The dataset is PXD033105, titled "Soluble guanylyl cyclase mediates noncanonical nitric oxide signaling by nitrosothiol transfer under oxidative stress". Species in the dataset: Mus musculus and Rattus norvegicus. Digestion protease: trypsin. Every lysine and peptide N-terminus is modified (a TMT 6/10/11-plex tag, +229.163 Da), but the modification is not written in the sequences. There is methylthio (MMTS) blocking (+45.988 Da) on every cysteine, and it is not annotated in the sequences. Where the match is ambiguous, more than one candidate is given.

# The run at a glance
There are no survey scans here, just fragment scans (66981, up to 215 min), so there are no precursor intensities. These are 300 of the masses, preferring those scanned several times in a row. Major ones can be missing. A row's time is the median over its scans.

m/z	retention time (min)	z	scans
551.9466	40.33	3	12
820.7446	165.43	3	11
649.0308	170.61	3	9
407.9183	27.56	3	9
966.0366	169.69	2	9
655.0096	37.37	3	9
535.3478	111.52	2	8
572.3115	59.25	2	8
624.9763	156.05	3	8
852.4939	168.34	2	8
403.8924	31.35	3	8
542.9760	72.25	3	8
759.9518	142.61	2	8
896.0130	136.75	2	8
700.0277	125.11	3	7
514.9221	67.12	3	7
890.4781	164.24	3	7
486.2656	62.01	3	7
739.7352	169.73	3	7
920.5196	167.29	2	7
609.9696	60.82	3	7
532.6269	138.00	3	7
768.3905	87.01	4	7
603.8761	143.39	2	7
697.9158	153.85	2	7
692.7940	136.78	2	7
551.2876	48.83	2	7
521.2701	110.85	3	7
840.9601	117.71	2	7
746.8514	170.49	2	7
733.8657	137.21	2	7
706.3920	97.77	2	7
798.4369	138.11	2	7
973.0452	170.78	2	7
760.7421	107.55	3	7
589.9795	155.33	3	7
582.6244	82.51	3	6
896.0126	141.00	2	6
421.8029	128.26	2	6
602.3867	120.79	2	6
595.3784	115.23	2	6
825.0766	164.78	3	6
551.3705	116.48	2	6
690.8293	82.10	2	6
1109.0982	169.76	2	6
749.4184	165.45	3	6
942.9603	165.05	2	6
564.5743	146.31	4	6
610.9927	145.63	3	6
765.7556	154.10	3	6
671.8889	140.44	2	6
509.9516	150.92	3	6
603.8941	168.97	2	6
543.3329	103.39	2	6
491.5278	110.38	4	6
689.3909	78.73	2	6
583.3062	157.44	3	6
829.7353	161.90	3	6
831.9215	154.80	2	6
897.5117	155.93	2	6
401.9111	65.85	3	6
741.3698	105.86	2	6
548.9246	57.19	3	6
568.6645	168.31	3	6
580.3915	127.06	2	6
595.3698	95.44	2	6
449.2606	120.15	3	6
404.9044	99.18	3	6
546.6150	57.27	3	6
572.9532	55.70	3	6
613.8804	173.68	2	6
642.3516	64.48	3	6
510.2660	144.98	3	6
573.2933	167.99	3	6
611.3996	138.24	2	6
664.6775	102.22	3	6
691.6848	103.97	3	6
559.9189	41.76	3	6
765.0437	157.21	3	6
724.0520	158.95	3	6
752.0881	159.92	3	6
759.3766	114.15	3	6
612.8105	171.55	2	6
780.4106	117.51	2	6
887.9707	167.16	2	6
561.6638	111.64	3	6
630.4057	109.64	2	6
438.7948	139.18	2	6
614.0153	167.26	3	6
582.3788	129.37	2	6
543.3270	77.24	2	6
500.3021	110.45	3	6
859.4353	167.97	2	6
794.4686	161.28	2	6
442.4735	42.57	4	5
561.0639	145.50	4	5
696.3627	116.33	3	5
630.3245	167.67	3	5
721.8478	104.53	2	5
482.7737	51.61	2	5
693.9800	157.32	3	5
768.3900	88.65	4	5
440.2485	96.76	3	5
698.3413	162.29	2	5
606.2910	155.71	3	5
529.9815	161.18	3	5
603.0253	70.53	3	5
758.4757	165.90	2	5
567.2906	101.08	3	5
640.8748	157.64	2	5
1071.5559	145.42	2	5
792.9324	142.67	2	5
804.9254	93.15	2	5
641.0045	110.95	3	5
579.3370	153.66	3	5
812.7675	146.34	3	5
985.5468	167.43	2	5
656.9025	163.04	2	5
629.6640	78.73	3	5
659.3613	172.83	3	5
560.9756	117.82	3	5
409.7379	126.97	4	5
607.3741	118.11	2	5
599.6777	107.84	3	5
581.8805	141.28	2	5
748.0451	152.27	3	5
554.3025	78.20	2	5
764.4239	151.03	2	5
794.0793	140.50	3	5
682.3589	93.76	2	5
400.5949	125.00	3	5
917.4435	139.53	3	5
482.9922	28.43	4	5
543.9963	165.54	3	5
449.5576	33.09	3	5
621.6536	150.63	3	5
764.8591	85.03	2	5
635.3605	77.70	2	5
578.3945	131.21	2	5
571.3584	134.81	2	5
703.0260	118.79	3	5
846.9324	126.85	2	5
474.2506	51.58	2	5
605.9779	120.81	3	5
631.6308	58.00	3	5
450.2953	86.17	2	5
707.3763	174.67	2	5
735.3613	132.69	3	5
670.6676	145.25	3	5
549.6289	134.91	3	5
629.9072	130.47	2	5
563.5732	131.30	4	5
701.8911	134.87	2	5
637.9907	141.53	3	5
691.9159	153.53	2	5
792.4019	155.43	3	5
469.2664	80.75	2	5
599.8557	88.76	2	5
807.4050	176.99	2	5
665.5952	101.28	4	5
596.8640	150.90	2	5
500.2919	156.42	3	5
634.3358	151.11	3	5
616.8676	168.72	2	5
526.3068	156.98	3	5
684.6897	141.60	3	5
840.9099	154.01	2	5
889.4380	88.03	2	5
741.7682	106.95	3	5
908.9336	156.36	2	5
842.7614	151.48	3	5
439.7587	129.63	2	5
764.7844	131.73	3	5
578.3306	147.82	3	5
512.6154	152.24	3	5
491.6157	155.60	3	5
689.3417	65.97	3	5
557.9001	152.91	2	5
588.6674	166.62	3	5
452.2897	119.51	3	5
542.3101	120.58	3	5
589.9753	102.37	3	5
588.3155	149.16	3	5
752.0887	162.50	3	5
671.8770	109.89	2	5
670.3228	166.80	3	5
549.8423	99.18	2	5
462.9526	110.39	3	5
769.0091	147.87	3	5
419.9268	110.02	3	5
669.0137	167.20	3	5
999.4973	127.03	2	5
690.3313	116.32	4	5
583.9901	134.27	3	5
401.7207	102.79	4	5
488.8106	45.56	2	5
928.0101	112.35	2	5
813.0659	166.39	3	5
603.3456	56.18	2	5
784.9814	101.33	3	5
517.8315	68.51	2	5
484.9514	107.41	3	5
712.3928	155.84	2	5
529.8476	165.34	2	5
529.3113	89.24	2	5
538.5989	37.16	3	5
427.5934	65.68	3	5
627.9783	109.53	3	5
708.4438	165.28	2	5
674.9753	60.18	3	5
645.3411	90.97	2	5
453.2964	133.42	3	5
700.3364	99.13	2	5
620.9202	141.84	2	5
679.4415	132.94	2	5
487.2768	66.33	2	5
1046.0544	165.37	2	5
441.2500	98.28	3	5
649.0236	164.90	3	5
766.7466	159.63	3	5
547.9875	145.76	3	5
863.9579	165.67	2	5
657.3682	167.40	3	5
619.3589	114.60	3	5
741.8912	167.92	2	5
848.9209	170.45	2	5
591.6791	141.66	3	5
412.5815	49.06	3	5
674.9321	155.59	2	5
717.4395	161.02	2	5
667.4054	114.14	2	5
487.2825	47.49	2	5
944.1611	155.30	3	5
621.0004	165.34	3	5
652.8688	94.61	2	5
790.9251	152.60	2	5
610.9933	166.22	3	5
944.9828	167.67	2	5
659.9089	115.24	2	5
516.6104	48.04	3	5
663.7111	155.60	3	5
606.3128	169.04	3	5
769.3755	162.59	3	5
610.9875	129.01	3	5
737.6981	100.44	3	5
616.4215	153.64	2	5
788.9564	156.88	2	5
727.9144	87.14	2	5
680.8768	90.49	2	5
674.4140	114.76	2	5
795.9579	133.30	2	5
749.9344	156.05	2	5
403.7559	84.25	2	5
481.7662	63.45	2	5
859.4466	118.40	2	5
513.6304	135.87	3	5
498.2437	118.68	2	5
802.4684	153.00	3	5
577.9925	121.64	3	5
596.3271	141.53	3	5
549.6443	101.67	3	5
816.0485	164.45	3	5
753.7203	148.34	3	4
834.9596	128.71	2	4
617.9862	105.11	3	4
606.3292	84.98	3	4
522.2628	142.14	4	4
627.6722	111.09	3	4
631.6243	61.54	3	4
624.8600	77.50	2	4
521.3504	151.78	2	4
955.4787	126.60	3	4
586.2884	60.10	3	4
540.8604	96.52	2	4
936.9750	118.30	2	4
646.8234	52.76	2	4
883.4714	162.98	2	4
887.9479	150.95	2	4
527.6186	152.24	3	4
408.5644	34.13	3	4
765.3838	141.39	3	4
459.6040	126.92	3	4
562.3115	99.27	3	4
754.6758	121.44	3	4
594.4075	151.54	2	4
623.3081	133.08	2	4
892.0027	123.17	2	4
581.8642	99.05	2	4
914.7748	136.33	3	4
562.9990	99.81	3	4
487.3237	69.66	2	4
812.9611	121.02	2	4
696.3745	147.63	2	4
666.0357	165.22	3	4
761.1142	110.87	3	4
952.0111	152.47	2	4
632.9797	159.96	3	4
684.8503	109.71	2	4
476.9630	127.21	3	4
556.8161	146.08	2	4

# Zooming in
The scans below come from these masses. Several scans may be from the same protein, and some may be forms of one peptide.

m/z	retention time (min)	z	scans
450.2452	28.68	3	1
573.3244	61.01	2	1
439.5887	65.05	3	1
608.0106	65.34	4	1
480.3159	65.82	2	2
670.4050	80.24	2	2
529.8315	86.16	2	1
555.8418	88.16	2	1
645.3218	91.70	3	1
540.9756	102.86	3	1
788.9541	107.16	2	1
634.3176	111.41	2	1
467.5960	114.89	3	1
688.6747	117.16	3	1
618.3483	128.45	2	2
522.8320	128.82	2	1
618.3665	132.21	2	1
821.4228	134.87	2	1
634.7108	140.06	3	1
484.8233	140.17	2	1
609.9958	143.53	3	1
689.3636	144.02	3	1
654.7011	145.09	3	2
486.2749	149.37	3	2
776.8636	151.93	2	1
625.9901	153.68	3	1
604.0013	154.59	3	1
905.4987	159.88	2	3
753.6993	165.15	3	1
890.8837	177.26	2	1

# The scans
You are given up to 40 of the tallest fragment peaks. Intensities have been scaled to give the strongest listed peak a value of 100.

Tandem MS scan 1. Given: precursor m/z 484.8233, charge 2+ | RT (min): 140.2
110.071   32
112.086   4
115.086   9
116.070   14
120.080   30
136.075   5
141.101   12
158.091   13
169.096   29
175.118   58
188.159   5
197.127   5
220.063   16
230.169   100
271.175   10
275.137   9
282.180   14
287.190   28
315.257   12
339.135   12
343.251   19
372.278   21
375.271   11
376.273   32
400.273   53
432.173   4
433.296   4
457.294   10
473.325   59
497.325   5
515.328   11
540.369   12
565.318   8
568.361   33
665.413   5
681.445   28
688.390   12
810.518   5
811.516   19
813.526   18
Annotated peaks:
175.118 → y1
287.190 → b1
400.273 → b2
497.325 → b3
568.361 → b4
681.445 → b5
158.091 → y1-NH3
271.175 → y2-NH3
372.278 → a2
540.369 → a4
282.180 → LPA internal
112.086 → R-NH3 immonium
230.169 → intact tag
Suggested sequence: GLPALLR
Probability correct: 75%
Alternatives: GIPALLR (prob. 15%)
From: Insulin-like growth factor 2 (Igf2, P01346, Rattus norvegicus) (or a close relative)

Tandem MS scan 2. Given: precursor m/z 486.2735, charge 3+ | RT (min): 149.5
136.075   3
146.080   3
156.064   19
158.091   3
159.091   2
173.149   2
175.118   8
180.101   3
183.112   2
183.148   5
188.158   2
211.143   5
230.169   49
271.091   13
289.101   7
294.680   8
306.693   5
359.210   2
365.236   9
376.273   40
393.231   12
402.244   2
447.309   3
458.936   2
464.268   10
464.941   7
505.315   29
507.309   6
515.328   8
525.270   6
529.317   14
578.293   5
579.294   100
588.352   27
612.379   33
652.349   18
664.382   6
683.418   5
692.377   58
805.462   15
Annotated peaks:
376.273 → y1
505.315 → y2
652.349 → y3
393.231 → b1
464.268 → b2
579.294 → b3
692.377 → b4
805.462 → b5
588.352 → y3-CH4SO
365.236 → a1
664.382 → a4
464.941 → precursor-CH4SO+++
136.075 → Y immonium
230.169 → intact tag
Suggested sequence: YADLLM[Oxidation]EK
Probability correct: 99%
Alternatives: none
From: Cell division cycle 5-like protein (Cdc5l, O08837, Rattus norvegicus)

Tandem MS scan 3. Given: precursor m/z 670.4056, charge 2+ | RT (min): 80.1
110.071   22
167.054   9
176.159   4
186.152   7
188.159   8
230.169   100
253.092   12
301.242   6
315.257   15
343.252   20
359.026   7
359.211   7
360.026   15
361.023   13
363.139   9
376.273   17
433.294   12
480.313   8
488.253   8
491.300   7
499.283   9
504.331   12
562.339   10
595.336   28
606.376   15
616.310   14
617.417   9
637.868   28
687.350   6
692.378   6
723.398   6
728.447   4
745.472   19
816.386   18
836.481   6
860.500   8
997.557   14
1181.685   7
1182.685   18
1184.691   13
Annotated peaks:
376.273 → y1
433.294 → y2
504.331 → y3
617.417 → y4
745.472 → y5
860.500 → y6
997.557 → y7
499.283 → y7++
343.252 → b1
480.313 → b2
595.336 → b3
723.398 → b4
836.481 → b5
728.447 → y5-NH3
315.257 → a1
110.071 → H immonium
230.169 → intact tag
Suggested sequence: LHDQLAGK
Probability correct: 99%
Alternatives: none
From: Phosphatidylethanolamine-binding protein 1 (Pebp1, P31044, Rattus norvegicus)
Looks chimeric with: EEQAEPDGTEEADK [z=3] - b2 488.253, y2 491.300, y3 562.339, b3 616.310, b4 687.350, b5 816.386

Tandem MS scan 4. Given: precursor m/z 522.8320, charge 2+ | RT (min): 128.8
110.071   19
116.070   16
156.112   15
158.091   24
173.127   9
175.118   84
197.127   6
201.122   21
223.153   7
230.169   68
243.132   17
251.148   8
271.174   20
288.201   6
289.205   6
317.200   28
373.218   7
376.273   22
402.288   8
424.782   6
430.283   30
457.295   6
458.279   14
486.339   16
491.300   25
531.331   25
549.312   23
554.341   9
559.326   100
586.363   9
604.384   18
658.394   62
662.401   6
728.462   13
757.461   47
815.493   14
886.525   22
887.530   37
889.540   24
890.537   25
Annotated peaks:
175.118 → y1
288.201 → y2
486.339 → y4
728.462 → y6
317.200 → b1
430.283 → b2
559.326 → b3
658.394 → b4
757.461 → b5
158.091 → y1-NH3
271.174 → y2-NH3
289.205 → a1
402.288 → a2
531.331 → a3
243.132 → LE internal
230.169 → intact tag
Suggested sequence: SLEVVLR
Probability correct: 90%
Alternatives: none
From: DNA replication licensing factor MCM6 (Mcm6, A0ABK0L4H1, Rattus norvegicus)

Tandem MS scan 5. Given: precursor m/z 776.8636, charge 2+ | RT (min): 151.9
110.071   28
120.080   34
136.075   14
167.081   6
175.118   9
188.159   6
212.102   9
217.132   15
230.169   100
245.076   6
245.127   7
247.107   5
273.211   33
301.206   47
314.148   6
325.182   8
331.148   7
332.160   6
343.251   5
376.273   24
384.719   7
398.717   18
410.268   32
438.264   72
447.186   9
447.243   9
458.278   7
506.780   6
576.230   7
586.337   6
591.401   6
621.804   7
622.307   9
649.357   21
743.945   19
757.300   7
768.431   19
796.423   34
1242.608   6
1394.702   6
Annotated peaks:
757.300 → y6
301.206 → b1
438.264 → b2
649.357 → b4
796.423 → b5
398.717 → b5++
447.243 → b6++
1242.608 → b9
621.804 → b9++
273.211 → a1
410.268 → a2
768.431 → a5
212.102 → PN internal
217.132 → FP-CO internal
245.076 → DE internal
245.127 → FP internal
314.148 → PFS-H2O internal
332.160 → PFS internal
447.186 → PFSD internal
576.230 → PFSDE internal
110.071 → H immonium
120.080 → F immonium
136.075 → Y immonium
230.169 → intact tag
622.307 → b9++ isotope
Suggested sequence: AHPNFPFSDEY
Probability correct: 99%
Alternatives: none
From: Aldo-keto reductase family 1 member C18 (Akr1c18, P51652, Rattus norvegicus)

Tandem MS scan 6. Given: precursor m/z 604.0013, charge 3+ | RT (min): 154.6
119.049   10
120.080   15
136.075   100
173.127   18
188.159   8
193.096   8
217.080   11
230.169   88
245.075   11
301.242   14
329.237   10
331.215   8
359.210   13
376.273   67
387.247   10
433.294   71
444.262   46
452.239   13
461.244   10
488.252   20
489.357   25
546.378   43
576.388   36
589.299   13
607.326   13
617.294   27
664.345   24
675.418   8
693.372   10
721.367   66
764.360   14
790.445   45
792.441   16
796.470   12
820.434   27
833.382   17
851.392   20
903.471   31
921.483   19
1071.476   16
Annotated peaks:
376.273 → y1
433.294 → y2
546.378 → y3
675.418 → y4
790.445 → y5
329.237 → b1
444.262 → b2
607.326 → b3
664.345 → b4
721.367 → b5
820.434 → b6
921.483 → b7
903.471 → b7-H2O
301.242 → a1
693.372 → a5
792.441 → a6
217.080 → DE-CO internal
245.075 → DE internal
136.075 → Y immonium
230.169 → intact tag
Suggested sequence: VDYGGVTVDELGK
Probability correct: 99%
Alternatives: none
From: Phosphatidylethanolamine-binding protein 1 (Pebp1, P31044, Rattus norvegicus)

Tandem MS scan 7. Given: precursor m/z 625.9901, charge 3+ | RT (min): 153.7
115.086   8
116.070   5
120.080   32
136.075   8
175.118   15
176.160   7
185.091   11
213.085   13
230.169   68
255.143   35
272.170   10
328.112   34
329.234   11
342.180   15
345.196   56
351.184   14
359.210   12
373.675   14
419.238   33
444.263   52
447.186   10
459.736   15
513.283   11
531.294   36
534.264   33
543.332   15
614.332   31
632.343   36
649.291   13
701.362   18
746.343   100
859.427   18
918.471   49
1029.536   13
Annotated peaks:
175.118 → y1
272.170 → y2
419.238 → y3
534.264 → y4
649.291 → y5
746.343 → y6
373.675 → y6++
859.427 → y7
1029.536 → y9
345.196 → b1
444.263 → b2
531.294 → b3
632.343 → b4
918.471 → b7
255.143 → y2-NH3
513.283 → b3-H2O
614.332 → b4-H2O
701.362 → b5-H2O
185.091 → PD-CO internal
213.085 → PD internal
328.112 → PDD internal
120.080 → F immonium
230.169 → intact tag
Suggested sequence: DVSTSQAVLPDDFPR
Probability correct: 99%
Alternatives: none
From: Insulin-like growth factor 2 (Igf2, P01346, Rattus norvegicus)

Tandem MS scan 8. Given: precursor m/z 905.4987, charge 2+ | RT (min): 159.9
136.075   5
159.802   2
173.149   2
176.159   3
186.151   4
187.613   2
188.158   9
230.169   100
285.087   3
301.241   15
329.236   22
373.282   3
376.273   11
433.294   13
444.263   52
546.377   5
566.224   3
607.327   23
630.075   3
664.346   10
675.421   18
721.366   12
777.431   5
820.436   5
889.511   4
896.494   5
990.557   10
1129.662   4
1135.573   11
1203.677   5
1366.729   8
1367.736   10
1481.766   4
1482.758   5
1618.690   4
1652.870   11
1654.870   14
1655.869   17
Same neutral mass as scan 6, at another charge, but 5 min later. Recurring here: scan 6's b3, b4, b5, b6, y1, y2, y3 and y4.
Annotated peaks:
376.273 → y1
433.294 → y2
546.377 → y3
675.421 → y4
889.511 → y6
990.557 → y7
1203.677 → y10
1366.729 → y11
1481.766 → y12
329.236 → b1
444.263 → b2
607.327 → b3
664.346 → b4
721.366 → b5
820.436 → b6
1135.573 → b9
301.241 → a1
896.494 → precursor-H2O++
136.075 → Y immonium
230.169 → intact tag
1367.736 → y11 isotope
1482.758 → y12 isotope
Suggested sequence: VDYGGVTVDELGK
Probability correct: 99%
Alternatives: none
From: Phosphatidylethanolamine-binding protein 1 (Pebp1, P31044, Rattus norvegicus)

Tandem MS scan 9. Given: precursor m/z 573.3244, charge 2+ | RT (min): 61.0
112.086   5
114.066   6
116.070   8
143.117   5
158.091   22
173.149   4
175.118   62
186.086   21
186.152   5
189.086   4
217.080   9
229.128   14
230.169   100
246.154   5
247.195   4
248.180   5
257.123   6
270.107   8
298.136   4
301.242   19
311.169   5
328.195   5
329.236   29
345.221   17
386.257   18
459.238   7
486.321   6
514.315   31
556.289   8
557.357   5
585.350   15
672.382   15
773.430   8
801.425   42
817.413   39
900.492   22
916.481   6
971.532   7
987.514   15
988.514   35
Annotated peaks:
175.118 → y1
246.154 → y2
345.221 → y3
817.413 → y8
329.236 → b1
386.257 → b2
514.315 → b3
585.350 → b4
672.382 → b5
801.425 → b6
900.492 → b7
971.532 → b8
158.091 → y1-NH3
229.128 → y2-NH3
328.195 → y3-NH3
301.242 → a1
486.321 → a3
557.357 → a4
773.430 → a6
186.086 → GQ internal
189.086 → SE-CO internal
217.080 → SE internal
257.123 → GQA internal
112.086 → R-NH3 immonium
230.169 → intact tag
Suggested sequence: VGQASEVAR
Probability correct: 99%
Alternatives: none
From: Cell division cycle 5-like protein (Cdc5l, O08837, Rattus norvegicus)

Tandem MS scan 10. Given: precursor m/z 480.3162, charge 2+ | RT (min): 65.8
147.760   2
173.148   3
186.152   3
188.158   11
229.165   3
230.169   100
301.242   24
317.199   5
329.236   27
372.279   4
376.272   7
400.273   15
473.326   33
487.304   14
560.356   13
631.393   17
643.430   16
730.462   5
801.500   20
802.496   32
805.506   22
Annotated peaks: nothing assigned
Suggested sequence: none found

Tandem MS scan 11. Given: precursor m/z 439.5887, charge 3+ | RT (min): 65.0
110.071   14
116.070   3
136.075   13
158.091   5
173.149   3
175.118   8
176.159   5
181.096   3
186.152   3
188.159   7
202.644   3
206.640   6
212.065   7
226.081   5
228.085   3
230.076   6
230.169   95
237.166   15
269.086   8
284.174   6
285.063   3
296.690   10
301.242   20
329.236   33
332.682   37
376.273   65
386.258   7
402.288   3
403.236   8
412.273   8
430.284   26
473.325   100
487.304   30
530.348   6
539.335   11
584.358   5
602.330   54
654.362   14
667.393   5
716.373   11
Annotated peaks:
376.273 → y1
473.325 → y2
237.166 → y2++
329.236 → b1
430.284 → b2
487.304 → b3
602.330 → b4
716.373 → b5
584.358 → y3-NH3
412.273 → b2-H2O
301.242 → a1
402.288 → a2
230.076 → DN internal
230.169 → intact tag
Suggested sequence: VTGDNQPK
Probability correct: 99%
Alternatives: none
From: Signal recognition particle subunit SRP72 (rCG_57035, A6JCW4, Rattus norvegicus)

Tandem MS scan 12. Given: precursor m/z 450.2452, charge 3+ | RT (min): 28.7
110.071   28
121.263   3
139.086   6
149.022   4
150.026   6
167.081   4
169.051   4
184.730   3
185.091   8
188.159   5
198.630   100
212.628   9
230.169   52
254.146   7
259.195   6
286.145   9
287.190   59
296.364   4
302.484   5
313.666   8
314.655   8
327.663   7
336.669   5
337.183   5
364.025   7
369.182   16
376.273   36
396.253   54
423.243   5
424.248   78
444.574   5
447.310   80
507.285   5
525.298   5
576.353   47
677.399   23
Annotated peaks:
376.273 → y1
447.310 → y2
576.353 → y3
677.399 → y4
287.190 → b1
424.248 → b2
212.628 → b2++
286.145 → b3++
336.669 → b4++
507.285 → b3-CH4SO
327.663 → b4-H2O++
259.195 → a1
396.253 → a2
444.574 → precursor-NH3+++
110.071 → H immonium
230.169 → intact tag
Suggested sequence: GHM[Oxidation]TTEAK
Probability correct: 99%
Alternatives: none
From: Cell division cycle 5-like protein (Cdc5l, O08837, Rattus norvegicus)

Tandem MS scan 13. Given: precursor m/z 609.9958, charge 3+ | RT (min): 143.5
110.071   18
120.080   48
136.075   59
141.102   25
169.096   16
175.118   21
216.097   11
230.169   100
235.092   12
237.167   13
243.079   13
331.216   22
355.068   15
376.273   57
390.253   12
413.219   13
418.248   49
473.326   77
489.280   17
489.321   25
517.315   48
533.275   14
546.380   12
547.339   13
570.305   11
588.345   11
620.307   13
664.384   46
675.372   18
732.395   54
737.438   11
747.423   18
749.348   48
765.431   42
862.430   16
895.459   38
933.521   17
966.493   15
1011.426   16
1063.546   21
Annotated peaks:
175.118 → y1
489.280 → y4
588.345 → y5
675.372 → y6
732.395 → y7
895.459 → y8
966.493 → y9
1063.546 → y10
331.216 → b1
418.248 → b2
517.315 → b3
664.384 → b4
765.431 → b5
933.521 → b7
747.423 → b5-H2O
390.253 → a2
489.321 → a3
737.438 → a5
141.102 → PA-CO internal
169.096 → PA internal
216.097 → TN internal
120.080 → F immonium
136.075 → Y immonium
230.169 → intact tag
Suggested sequence: TSVFTPAYGSVTNVR
Probability correct: 99%
Alternatives: none
From: Ras association domain-containing protein 4 (Rassf4, Q566C5, Rattus norvegicus) (or a close relative)
Looks chimeric with: SSESELCIETPK [z=3] - y1 376.273, y2 473.326, b3 533.275, b4 620.307, b5 749.348, b6 862.430, b7 1011.426

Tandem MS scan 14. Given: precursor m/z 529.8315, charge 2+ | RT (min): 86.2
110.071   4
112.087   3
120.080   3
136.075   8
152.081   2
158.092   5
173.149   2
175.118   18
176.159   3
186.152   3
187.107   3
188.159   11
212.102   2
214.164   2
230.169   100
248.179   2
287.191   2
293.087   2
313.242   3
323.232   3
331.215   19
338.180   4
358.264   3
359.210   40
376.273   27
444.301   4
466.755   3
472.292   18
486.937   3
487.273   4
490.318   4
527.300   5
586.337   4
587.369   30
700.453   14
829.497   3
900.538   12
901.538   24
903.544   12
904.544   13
Annotated peaks: nothing assigned
Suggested sequence: unknown

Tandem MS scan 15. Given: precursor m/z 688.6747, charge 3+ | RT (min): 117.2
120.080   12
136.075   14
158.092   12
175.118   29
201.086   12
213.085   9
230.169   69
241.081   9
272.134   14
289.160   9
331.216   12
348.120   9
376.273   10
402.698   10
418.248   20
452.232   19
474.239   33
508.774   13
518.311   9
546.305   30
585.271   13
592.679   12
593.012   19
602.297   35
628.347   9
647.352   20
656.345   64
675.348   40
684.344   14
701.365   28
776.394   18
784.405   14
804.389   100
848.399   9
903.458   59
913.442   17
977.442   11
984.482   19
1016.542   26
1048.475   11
Annotated peaks:
175.118 → y1
289.160 → y2
474.239 → y4
602.297 → y5
701.365 → y6
848.399 → y7
977.442 → y8
1048.475 → y9
331.216 → b1
418.248 → b2
546.305 → b3
675.348 → b4
804.389 → b5
903.458 → b6
1016.542 → b7
158.092 → y1-NH3
272.134 → y2-NH3
585.271 → y5-NH3
684.344 → y6-NH3
784.405 → y7-CH4SO
913.442 → y8-CH4SO
984.482 → y9-CH4SO
518.311 → a3
647.352 → a4
776.394 → a5
201.086 → AE internal
348.120 → AEM[Oxidation] internal
230.169 → intact tag
Suggested sequence: TSQEEVLAEM[Oxidation]VQGQNR
Probability correct: 99%
Alternatives: none
From: Zinc finger CCCH domain-containing protein 14 (Zc3h14, Q7TMD5, Rattus norvegicus)

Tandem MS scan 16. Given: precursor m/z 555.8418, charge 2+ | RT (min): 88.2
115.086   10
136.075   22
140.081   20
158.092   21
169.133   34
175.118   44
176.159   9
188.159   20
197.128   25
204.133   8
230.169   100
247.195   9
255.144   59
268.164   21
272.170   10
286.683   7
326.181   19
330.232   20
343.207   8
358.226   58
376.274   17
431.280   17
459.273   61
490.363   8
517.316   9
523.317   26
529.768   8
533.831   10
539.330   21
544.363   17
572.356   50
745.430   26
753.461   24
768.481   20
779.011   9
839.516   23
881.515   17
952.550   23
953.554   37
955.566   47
Annotated peaks:
175.118 → y1
272.170 → y2
343.207 → y3
539.330 → y5
753.461 → y7
358.226 → b1
459.273 → b2
572.356 → b3
768.481 → b5
839.516 → b6
158.092 → y1-NH3
255.144 → y2-NH3
326.181 → y3-NH3
330.232 → a1
431.280 → a2
544.363 → a3
169.133 → PV-CO internal
197.128 → PV internal
268.164 → PVA internal
230.169 → intact tag
Suggested sequence: QTLPVAPR
Probability correct: 99%
Alternatives: none
From: Zinc finger CCCH domain-containing protein 14 (Zc3h14, Q7TMD5, Rattus norvegicus)

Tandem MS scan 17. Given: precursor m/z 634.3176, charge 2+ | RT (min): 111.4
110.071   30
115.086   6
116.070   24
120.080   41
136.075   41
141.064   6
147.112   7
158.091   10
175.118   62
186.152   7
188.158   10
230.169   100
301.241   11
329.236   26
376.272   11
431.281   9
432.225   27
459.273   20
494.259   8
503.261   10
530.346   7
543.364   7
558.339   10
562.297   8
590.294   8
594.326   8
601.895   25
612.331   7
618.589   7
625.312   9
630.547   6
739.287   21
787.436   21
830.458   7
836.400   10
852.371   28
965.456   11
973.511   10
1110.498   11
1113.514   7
Annotated peaks:
175.118 → y1
836.400 → y7
432.225 → b2
503.261 → b3
590.294 → b4
739.287 → b5
852.371 → b6
965.456 → b7
158.091 → y1-NH3
562.297 → a4
625.312 → precursor-H2O++
230.169 → intact tag
Suggested sequence: SDASCIIQR
Probability correct: 99%
Alternatives: none
From: Ras association domain-containing protein 4 (Rassf4, Q566C5, Rattus norvegicus)

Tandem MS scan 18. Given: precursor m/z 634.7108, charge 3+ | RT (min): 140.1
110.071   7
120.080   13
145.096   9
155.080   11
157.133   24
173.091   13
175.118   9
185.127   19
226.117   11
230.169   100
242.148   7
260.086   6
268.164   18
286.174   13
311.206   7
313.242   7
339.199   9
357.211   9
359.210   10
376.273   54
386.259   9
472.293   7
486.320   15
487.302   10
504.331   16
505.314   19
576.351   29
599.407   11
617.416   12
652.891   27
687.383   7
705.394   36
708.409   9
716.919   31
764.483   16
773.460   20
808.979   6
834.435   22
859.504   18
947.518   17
Annotated peaks: nothing assigned
Suggested sequence: no reliable match

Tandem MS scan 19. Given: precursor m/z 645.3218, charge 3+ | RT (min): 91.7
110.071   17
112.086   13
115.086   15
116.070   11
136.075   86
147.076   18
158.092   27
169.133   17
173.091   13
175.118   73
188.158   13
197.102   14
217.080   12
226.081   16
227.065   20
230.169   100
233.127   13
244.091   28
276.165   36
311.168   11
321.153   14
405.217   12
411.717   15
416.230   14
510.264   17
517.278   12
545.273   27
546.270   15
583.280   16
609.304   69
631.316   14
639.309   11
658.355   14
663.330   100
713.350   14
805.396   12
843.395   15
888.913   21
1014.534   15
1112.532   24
Annotated peaks:
175.118 → y1
510.264 → y4
639.309 → y5
1112.532 → y9
663.330 → y11++
609.304 → b3
411.717 → b5++
158.092 → y1-NH3
321.153 → y2-NH3
805.396 → b5-NH3
173.091 → AT internal
217.080 → TD internal
311.168 → PVN internal
112.086 → R-NH3 immonium
136.075 → Y immonium
230.169 → intact tag
Suggested sequence: YTDGRPVNYEATYR
Probability correct: 90%
Alternatives: none
From: Rhomboid-related protein 4 (Rhbdd1, Q4V8F3, Rattus norvegicus)

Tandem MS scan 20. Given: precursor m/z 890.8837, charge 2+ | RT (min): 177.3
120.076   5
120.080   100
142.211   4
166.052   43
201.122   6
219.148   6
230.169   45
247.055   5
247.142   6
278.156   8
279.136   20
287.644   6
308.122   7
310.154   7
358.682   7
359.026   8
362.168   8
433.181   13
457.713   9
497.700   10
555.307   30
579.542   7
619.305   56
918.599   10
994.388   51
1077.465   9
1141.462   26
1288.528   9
Annotated peaks:
166.052 → y1
279.136 → y2
619.305 → b4
994.388 → b7
1141.462 → b8
1288.528 → b9
555.307 → b4-CH4SO
1077.465 → b8-CH4SO
219.148 → FV-CO internal
247.055 → PC internal
247.142 → FV internal
362.168 → FVD internal
120.080 → F immonium
230.169 → intact tag
Suggested sequence: AM[Oxidation]GNPCEFFVDIM[Oxidation]
Probability correct: 99%
Alternatives: none
From: Segment polarity protein dishevelled homolog DVL-1 (Dvl1, Q9WVB9, Rattus norvegicus)

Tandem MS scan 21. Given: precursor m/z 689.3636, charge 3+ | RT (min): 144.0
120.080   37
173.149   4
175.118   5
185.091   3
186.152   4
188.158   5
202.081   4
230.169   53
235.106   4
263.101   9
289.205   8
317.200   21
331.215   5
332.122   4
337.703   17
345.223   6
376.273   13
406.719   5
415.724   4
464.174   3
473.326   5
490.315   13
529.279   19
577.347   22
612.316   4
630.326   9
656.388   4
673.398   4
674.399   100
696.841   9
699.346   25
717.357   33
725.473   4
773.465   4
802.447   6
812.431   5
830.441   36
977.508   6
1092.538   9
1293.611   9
Annotated peaks:
376.273 → y1
490.315 → y2
577.347 → y3
674.399 → y4
337.703 → y4++
773.465 → y5
317.200 → b1
529.279 → b3
630.326 → b4
717.357 → b5
830.441 → b6
977.508 → b7
1092.538 → b8
1293.611 → b10
656.388 → y4-H2O
612.316 → b4-H2O
699.346 → b5-H2O
812.431 → b6-H2O
289.205 → a1
802.447 → a6
185.091 → PS internal
202.081 → SN internal
235.106 → FD-CO internal
263.101 → FD internal
464.174 → FDSN internal
120.080 → F immonium
230.169 → intact tag
Suggested sequence: SPDTSIFDSNVPSNK
Probability correct: 99%
Alternatives: none
From: Zinc finger CCCH domain-containing protein 14 (Zc3h14, Q7TMD5, Rattus norvegicus)

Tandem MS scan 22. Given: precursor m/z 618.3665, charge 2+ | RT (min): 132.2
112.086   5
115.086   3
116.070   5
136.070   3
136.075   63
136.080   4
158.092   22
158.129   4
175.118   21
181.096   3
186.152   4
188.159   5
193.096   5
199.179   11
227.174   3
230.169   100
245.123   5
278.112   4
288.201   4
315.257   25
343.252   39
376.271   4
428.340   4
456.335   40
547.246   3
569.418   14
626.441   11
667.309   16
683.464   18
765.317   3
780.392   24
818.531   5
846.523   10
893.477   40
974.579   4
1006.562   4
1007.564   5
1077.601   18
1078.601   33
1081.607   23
Annotated peaks:
175.118 → y1
667.309 → y6
780.392 → y7
893.477 → y8
343.252 → b1
456.335 → b2
569.418 → b3
626.441 → b4
683.464 → b5
846.523 → b6
974.579 → b7
158.092 → y1-NH3
245.123 → y2-NH3
315.257 → a1
428.340 → a2
818.531 → a6
199.179 → LL-CO internal
227.174 → LL internal
278.112 → GGY internal
112.086 → R-NH3 immonium
136.075 → Y immonium
230.169 → intact tag
Suggested sequence: ILLGGYQSR
Probability correct: 99%
Alternatives: none
From: Cell division cycle 5-like protein (Cdc5l, O08837, Rattus norvegicus)

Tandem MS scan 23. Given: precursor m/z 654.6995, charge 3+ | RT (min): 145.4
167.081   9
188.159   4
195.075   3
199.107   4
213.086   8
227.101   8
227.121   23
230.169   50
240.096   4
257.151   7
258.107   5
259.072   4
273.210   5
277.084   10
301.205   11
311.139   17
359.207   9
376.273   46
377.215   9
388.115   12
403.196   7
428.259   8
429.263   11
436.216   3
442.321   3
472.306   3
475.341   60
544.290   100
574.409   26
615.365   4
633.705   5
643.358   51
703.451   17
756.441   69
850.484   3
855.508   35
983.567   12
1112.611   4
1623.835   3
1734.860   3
Annotated peaks:
376.273 → y1
475.341 → y2
574.409 → y3
703.451 → y4
850.484 → y5
301.205 → b1
429.263 → b2
544.290 → b3
643.358 → b4
756.441 → b5
855.508 → b6
983.567 → b7
1112.611 → b8
273.210 → a1
615.365 → a4
240.096 → QE-H2O internal
258.107 → QE internal
259.072 → EM[Oxidation]-H2O internal
277.084 → EM[Oxidation] internal
230.169 → intact tag
Suggested sequence: AQDVLVQEM[Oxidation]EVVK
Probability correct: 99%
Alternatives: none
From: Cell division cycle 5-like protein (Cdc5l, O08837, Rattus norvegicus)

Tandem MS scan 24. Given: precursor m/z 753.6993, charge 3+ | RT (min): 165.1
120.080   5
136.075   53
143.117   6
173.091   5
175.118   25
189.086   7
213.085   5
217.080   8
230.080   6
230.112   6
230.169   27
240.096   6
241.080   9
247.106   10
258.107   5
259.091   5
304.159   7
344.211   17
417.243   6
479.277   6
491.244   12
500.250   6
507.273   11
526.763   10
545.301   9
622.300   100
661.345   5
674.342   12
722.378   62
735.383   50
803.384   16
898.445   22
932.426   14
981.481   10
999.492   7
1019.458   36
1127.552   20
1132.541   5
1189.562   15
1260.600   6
Annotated peaks:
175.118 → y1
304.159 → y2
417.243 → y3
545.301 → y4
674.342 → y5
803.384 → y6
932.426 → y7
1019.458 → y8
1132.541 → y9
1189.562 → y10
1260.600 → y11
344.211 → b1
507.273 → b2
622.300 → b3
735.383 → b4
898.445 → b5
999.492 → b6
1127.552 → b8
981.481 → b6-H2O
479.277 → a2
173.091 → TA internal
189.086 → SE-CO internal
217.080 → SE internal
230.112 → TAG internal
240.096 → EQ-H2O internal
241.080 → EE-H2O internal
258.107 → EQ internal
259.091 → EE internal
136.075 → Y immonium
230.169 → intact tag
Suggested sequence: NYDIYTAGLSEEEQLER
Probability correct: 99%
Alternatives: none
From: Rhomboid-related protein 4 (Rhbdd1, Q4V8F3, Rattus norvegicus)

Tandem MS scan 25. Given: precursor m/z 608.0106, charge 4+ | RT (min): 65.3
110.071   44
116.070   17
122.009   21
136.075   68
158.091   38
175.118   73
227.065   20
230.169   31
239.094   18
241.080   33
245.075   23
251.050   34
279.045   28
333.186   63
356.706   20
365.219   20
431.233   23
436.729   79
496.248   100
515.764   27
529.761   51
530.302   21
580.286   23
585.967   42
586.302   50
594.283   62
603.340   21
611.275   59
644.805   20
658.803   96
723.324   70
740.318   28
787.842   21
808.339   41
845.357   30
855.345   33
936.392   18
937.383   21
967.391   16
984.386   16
Annotated peaks:
175.118 → y1
333.186 → y3
496.248 → y4
611.275 → y5
740.318 → y6
855.345 → y7
984.386 → y8
436.729 → b5++
529.761 → b7++
594.283 → b8++
658.803 → b9++
723.324 → b10++
787.842 → b11++
845.357 → b12++
967.391 → b14++
158.091 → y1-NH3
603.340 → b3-NH3
227.065 → ED-H2O internal
245.075 → ED internal
110.071 → H immonium
136.075 → Y immonium
230.169 → intact tag
Suggested sequence: RFSHDGEEEEEDEDYGTR
Probability correct: 99%
Alternatives: none
From: Zinc finger CCCH domain-containing protein 14 (Zc3h14, Q7TMD5, Rattus norvegicus)

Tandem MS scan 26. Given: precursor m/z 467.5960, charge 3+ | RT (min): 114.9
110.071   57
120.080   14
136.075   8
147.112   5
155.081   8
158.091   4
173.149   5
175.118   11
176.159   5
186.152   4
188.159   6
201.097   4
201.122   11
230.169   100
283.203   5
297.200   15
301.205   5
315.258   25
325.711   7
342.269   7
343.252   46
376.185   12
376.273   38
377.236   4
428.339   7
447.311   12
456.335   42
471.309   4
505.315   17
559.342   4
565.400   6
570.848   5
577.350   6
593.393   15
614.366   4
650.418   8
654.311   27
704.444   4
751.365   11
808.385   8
Annotated peaks:
376.273 → y1
505.315 → y2
654.311 → y3
751.365 → y4
376.185 → y4++
808.385 → y5
343.252 → b1
456.335 → b2
593.393 → b3
297.200 → b3++
650.418 → b4
325.711 → b4++
315.258 → a1
428.339 → a2
565.400 → a3
155.081 → GP internal
110.071 → H immonium
230.169 → intact tag
Suggested sequence: ILHGPCEK
Probability correct: 99%
Alternatives: none
From: Ras association domain-containing protein 4 (Rassf4, Q566C5, Rattus norvegicus)

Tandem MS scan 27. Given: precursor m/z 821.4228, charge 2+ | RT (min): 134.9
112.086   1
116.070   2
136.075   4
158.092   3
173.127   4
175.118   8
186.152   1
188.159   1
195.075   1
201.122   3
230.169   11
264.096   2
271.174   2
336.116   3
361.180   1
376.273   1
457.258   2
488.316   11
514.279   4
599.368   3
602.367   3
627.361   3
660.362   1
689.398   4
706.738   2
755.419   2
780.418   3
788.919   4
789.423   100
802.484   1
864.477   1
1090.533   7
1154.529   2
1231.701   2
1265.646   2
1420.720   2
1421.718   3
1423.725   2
Annotated peaks:
175.118 → y1
488.316 → y4
660.362 → y6
1265.646 → y12
1154.529 → b9
158.092 → y1-NH3
271.174 → y2-NH3
457.258 → b3-CH4SO
514.279 → b4-CH4SO
627.361 → b5-CH4SO
755.419 → b6-CH4SO
1090.533 → b9-CH4SO
789.423 → precursor-CH4SO++
112.086 → R-NH3 immonium
136.075 → Y immonium
230.169 → intact tag
Suggested sequence: M[Oxidation]GSGIQYGDISLR
Probability correct: 90%
Alternatives: none
From: Ras-related protein Rab-4B (Rab4b, P51146, Rattus norvegicus)

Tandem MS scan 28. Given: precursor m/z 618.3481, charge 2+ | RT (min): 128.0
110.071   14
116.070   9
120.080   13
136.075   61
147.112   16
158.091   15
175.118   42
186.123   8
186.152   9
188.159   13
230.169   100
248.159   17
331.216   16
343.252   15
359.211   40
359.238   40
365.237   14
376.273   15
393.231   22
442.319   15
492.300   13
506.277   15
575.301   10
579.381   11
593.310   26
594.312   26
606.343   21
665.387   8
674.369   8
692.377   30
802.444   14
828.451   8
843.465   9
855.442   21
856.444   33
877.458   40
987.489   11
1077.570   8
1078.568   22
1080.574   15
Annotated peaks:
175.118 → y1
359.238 → y3
843.465 → y8
393.231 → b1
492.300 → b2
606.343 → b3
877.458 → b6
158.091 → y1-NH3
365.237 → a1
136.075 → Y immonium
230.169 → intact tag
Suggested sequence: YVNVGDLAR
Probability correct: 99%
Alternatives: none
From: Adenylate kinase isoenzyme 6 (Ak6, Q5EB68, Rattus norvegicus)

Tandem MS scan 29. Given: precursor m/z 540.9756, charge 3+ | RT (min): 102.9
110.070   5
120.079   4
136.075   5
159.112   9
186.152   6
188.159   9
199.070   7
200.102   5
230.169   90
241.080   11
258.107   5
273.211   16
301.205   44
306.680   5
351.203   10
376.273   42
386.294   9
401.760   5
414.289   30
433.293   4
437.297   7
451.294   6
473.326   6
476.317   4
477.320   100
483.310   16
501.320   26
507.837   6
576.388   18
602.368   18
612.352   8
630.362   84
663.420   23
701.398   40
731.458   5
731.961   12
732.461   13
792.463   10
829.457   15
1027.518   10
Annotated peaks:
376.273 → y1
477.320 → y2
576.388 → y3
663.420 → y4
792.463 → y5
301.205 → b1
414.289 → b2
501.320 → b3
630.362 → b4
701.398 → b5
829.457 → b6
483.310 → b3-H2O
612.352 → b4-H2O
1027.518 → b8-H2O
273.211 → a1
386.294 → a2
473.326 → a3
602.368 → a4
200.102 → AQ internal
258.107 → QE internal
230.169 → intact tag
Suggested sequence: AISEAQESVTK
Probability correct: 99%
Alternatives: none
From: Zinc finger CCCH domain-containing protein 14 (Zc3h14, Q7TMD5, Rattus norvegicus)

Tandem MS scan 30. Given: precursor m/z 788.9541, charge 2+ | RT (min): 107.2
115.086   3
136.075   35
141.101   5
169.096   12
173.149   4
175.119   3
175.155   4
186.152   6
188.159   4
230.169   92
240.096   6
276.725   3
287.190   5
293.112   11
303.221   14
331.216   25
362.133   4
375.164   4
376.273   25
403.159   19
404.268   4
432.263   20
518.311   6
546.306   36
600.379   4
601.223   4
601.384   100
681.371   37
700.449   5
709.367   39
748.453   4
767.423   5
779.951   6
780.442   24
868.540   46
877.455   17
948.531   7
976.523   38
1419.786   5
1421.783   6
Annotated peaks:
376.273 → y1
601.384 → y3
700.449 → y4
868.540 → y6
331.216 → b1
432.263 → b2
546.306 → b3
709.367 → b4
877.455 → b6
976.523 → b7
303.221 → a1
404.268 → a2
518.311 → a3
681.371 → a4
948.531 → a7
779.951 → precursor-H2O++
780.442 → precursor-NH3++
141.101 → PA-CO internal
169.096 → PA internal
375.164 → NYP internal
136.075 → Y immonium
230.169 → intact tag
Suggested sequence: TTNYPAVPQK
Probability correct: 99%
Alternatives: none
From: Zinc finger CCCH domain-containing protein 14 (Zc3h14, Q7TMD5, Rattus norvegicus)

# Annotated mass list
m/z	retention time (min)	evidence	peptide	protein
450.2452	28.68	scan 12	GHM[Oxidation]TTEAK	Cdc5l
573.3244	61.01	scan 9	VGQASEVAR	Cdc5l
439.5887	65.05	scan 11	VTGDNQPK	Signal recognition particle subunit SRP72 (A6JCW4)
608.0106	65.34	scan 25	RFSHDGEEEEEDEDYGTR	Zc3h14
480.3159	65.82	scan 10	unknown	-
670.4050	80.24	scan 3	LHDQLAGK	Pebp1
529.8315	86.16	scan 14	unknown	-
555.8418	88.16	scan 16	QTLPVAPR	Zc3h14
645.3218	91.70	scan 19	YTDGRPVNYEATYR	Rhbdd1
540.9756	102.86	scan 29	AISEAQESVTK	Zc3h14
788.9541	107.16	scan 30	TTNYPAVPQK	Zc3h14
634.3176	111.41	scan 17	SDASCIIQR	Rassf4
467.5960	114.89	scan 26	ILHGPCEK	Rassf4
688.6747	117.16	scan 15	TSQEEVLAEM[Oxidation]VQGQNR	Zc3h14
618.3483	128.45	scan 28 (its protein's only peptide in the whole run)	YVNVGDLAR	Ak6 (rests on one peptide)
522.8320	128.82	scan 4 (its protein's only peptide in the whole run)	SLEVVLR	Mcm6 (rests on one peptide)
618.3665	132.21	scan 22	ILLGGYQSR	Cdc5l
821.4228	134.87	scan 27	M[Oxidation]GSGIQYGDISLR	Rab4b
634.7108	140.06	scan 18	unknown	-
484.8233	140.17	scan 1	GLPALLR (I or L uncertain)	Igf2 (or a close relative)
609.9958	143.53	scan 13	TSVFTPAYGSVTNVR	Rassf4 (or a close relative)
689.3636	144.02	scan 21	SPDTSIFDSNVPSNK	Zc3h14
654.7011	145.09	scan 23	AQDVLVQEM[Oxidation]EVVK	Cdc5l
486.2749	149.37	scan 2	YADLLM[Oxidation]EK	Cdc5l
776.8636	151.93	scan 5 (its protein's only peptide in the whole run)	AHPNFPFSDEY	Akr1c18 (rests on one peptide)
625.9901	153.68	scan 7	DVSTSQAVLPDDFPR	Igf2
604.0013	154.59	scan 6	VDYGGVTVDELGK	Pebp1
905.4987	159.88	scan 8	VDYGGVTVDELGK	Pebp1
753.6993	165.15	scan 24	NYDIYTAGLSEEEQLER	Rhbdd1
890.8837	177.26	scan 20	AM[Oxidation]GNPCEFFVDIM[Oxidation]	Dvl1

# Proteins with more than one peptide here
- Scans 1 and 7: 2 peptides of Insulin-like growth factor 2 (Igf2, P01346, Rattus norvegicus). These scans cover residues 93-107 and 129-135 of its 180 residues. 1 of the peptides could also come from a close relative.
- Scans 2, 9, 12, 22 and 23: 5 peptides of Cell division cycle 5-like protein (Cdc5l, O08837, Rattus norvegicus). These scans cover residues 313-321, 632-644, 701-708, 719-727 and 788-795 of its 802 residues.
- Scans 3, 6 and 8: 2 peptides of Phosphatidylethanolamine-binding protein 1 (Pebp1, P31044, Rattus norvegicus). These scans cover residues 27-39 and 180-187 of its 187 residues.
- Scans 13, 17 and 26: 3 peptides of Ras association domain-containing protein 4 (Rassf4, Q566C5, Rattus norvegicus). These scans cover residues 142-150, 179-193 and 245-252 of its 322 residues. 1 of the peptides could also come from a close relative.
- Scans 15, 16, 21, 25, 29 and 30: 6 peptides of Zinc finger CCCH domain-containing protein 14 (Zc3h14, Q7TMD5, Rattus norvegicus). These scans cover residues 85-99, 307-324, 358-386 and 389-404 of its 736 residues.
- Scans 19 and 24: 2 peptides of Rhomboid-related protein 4 (Rhbdd1, Q4V8F3, Rattus norvegicus). These scans cover residues 246-276 of its 316 residues.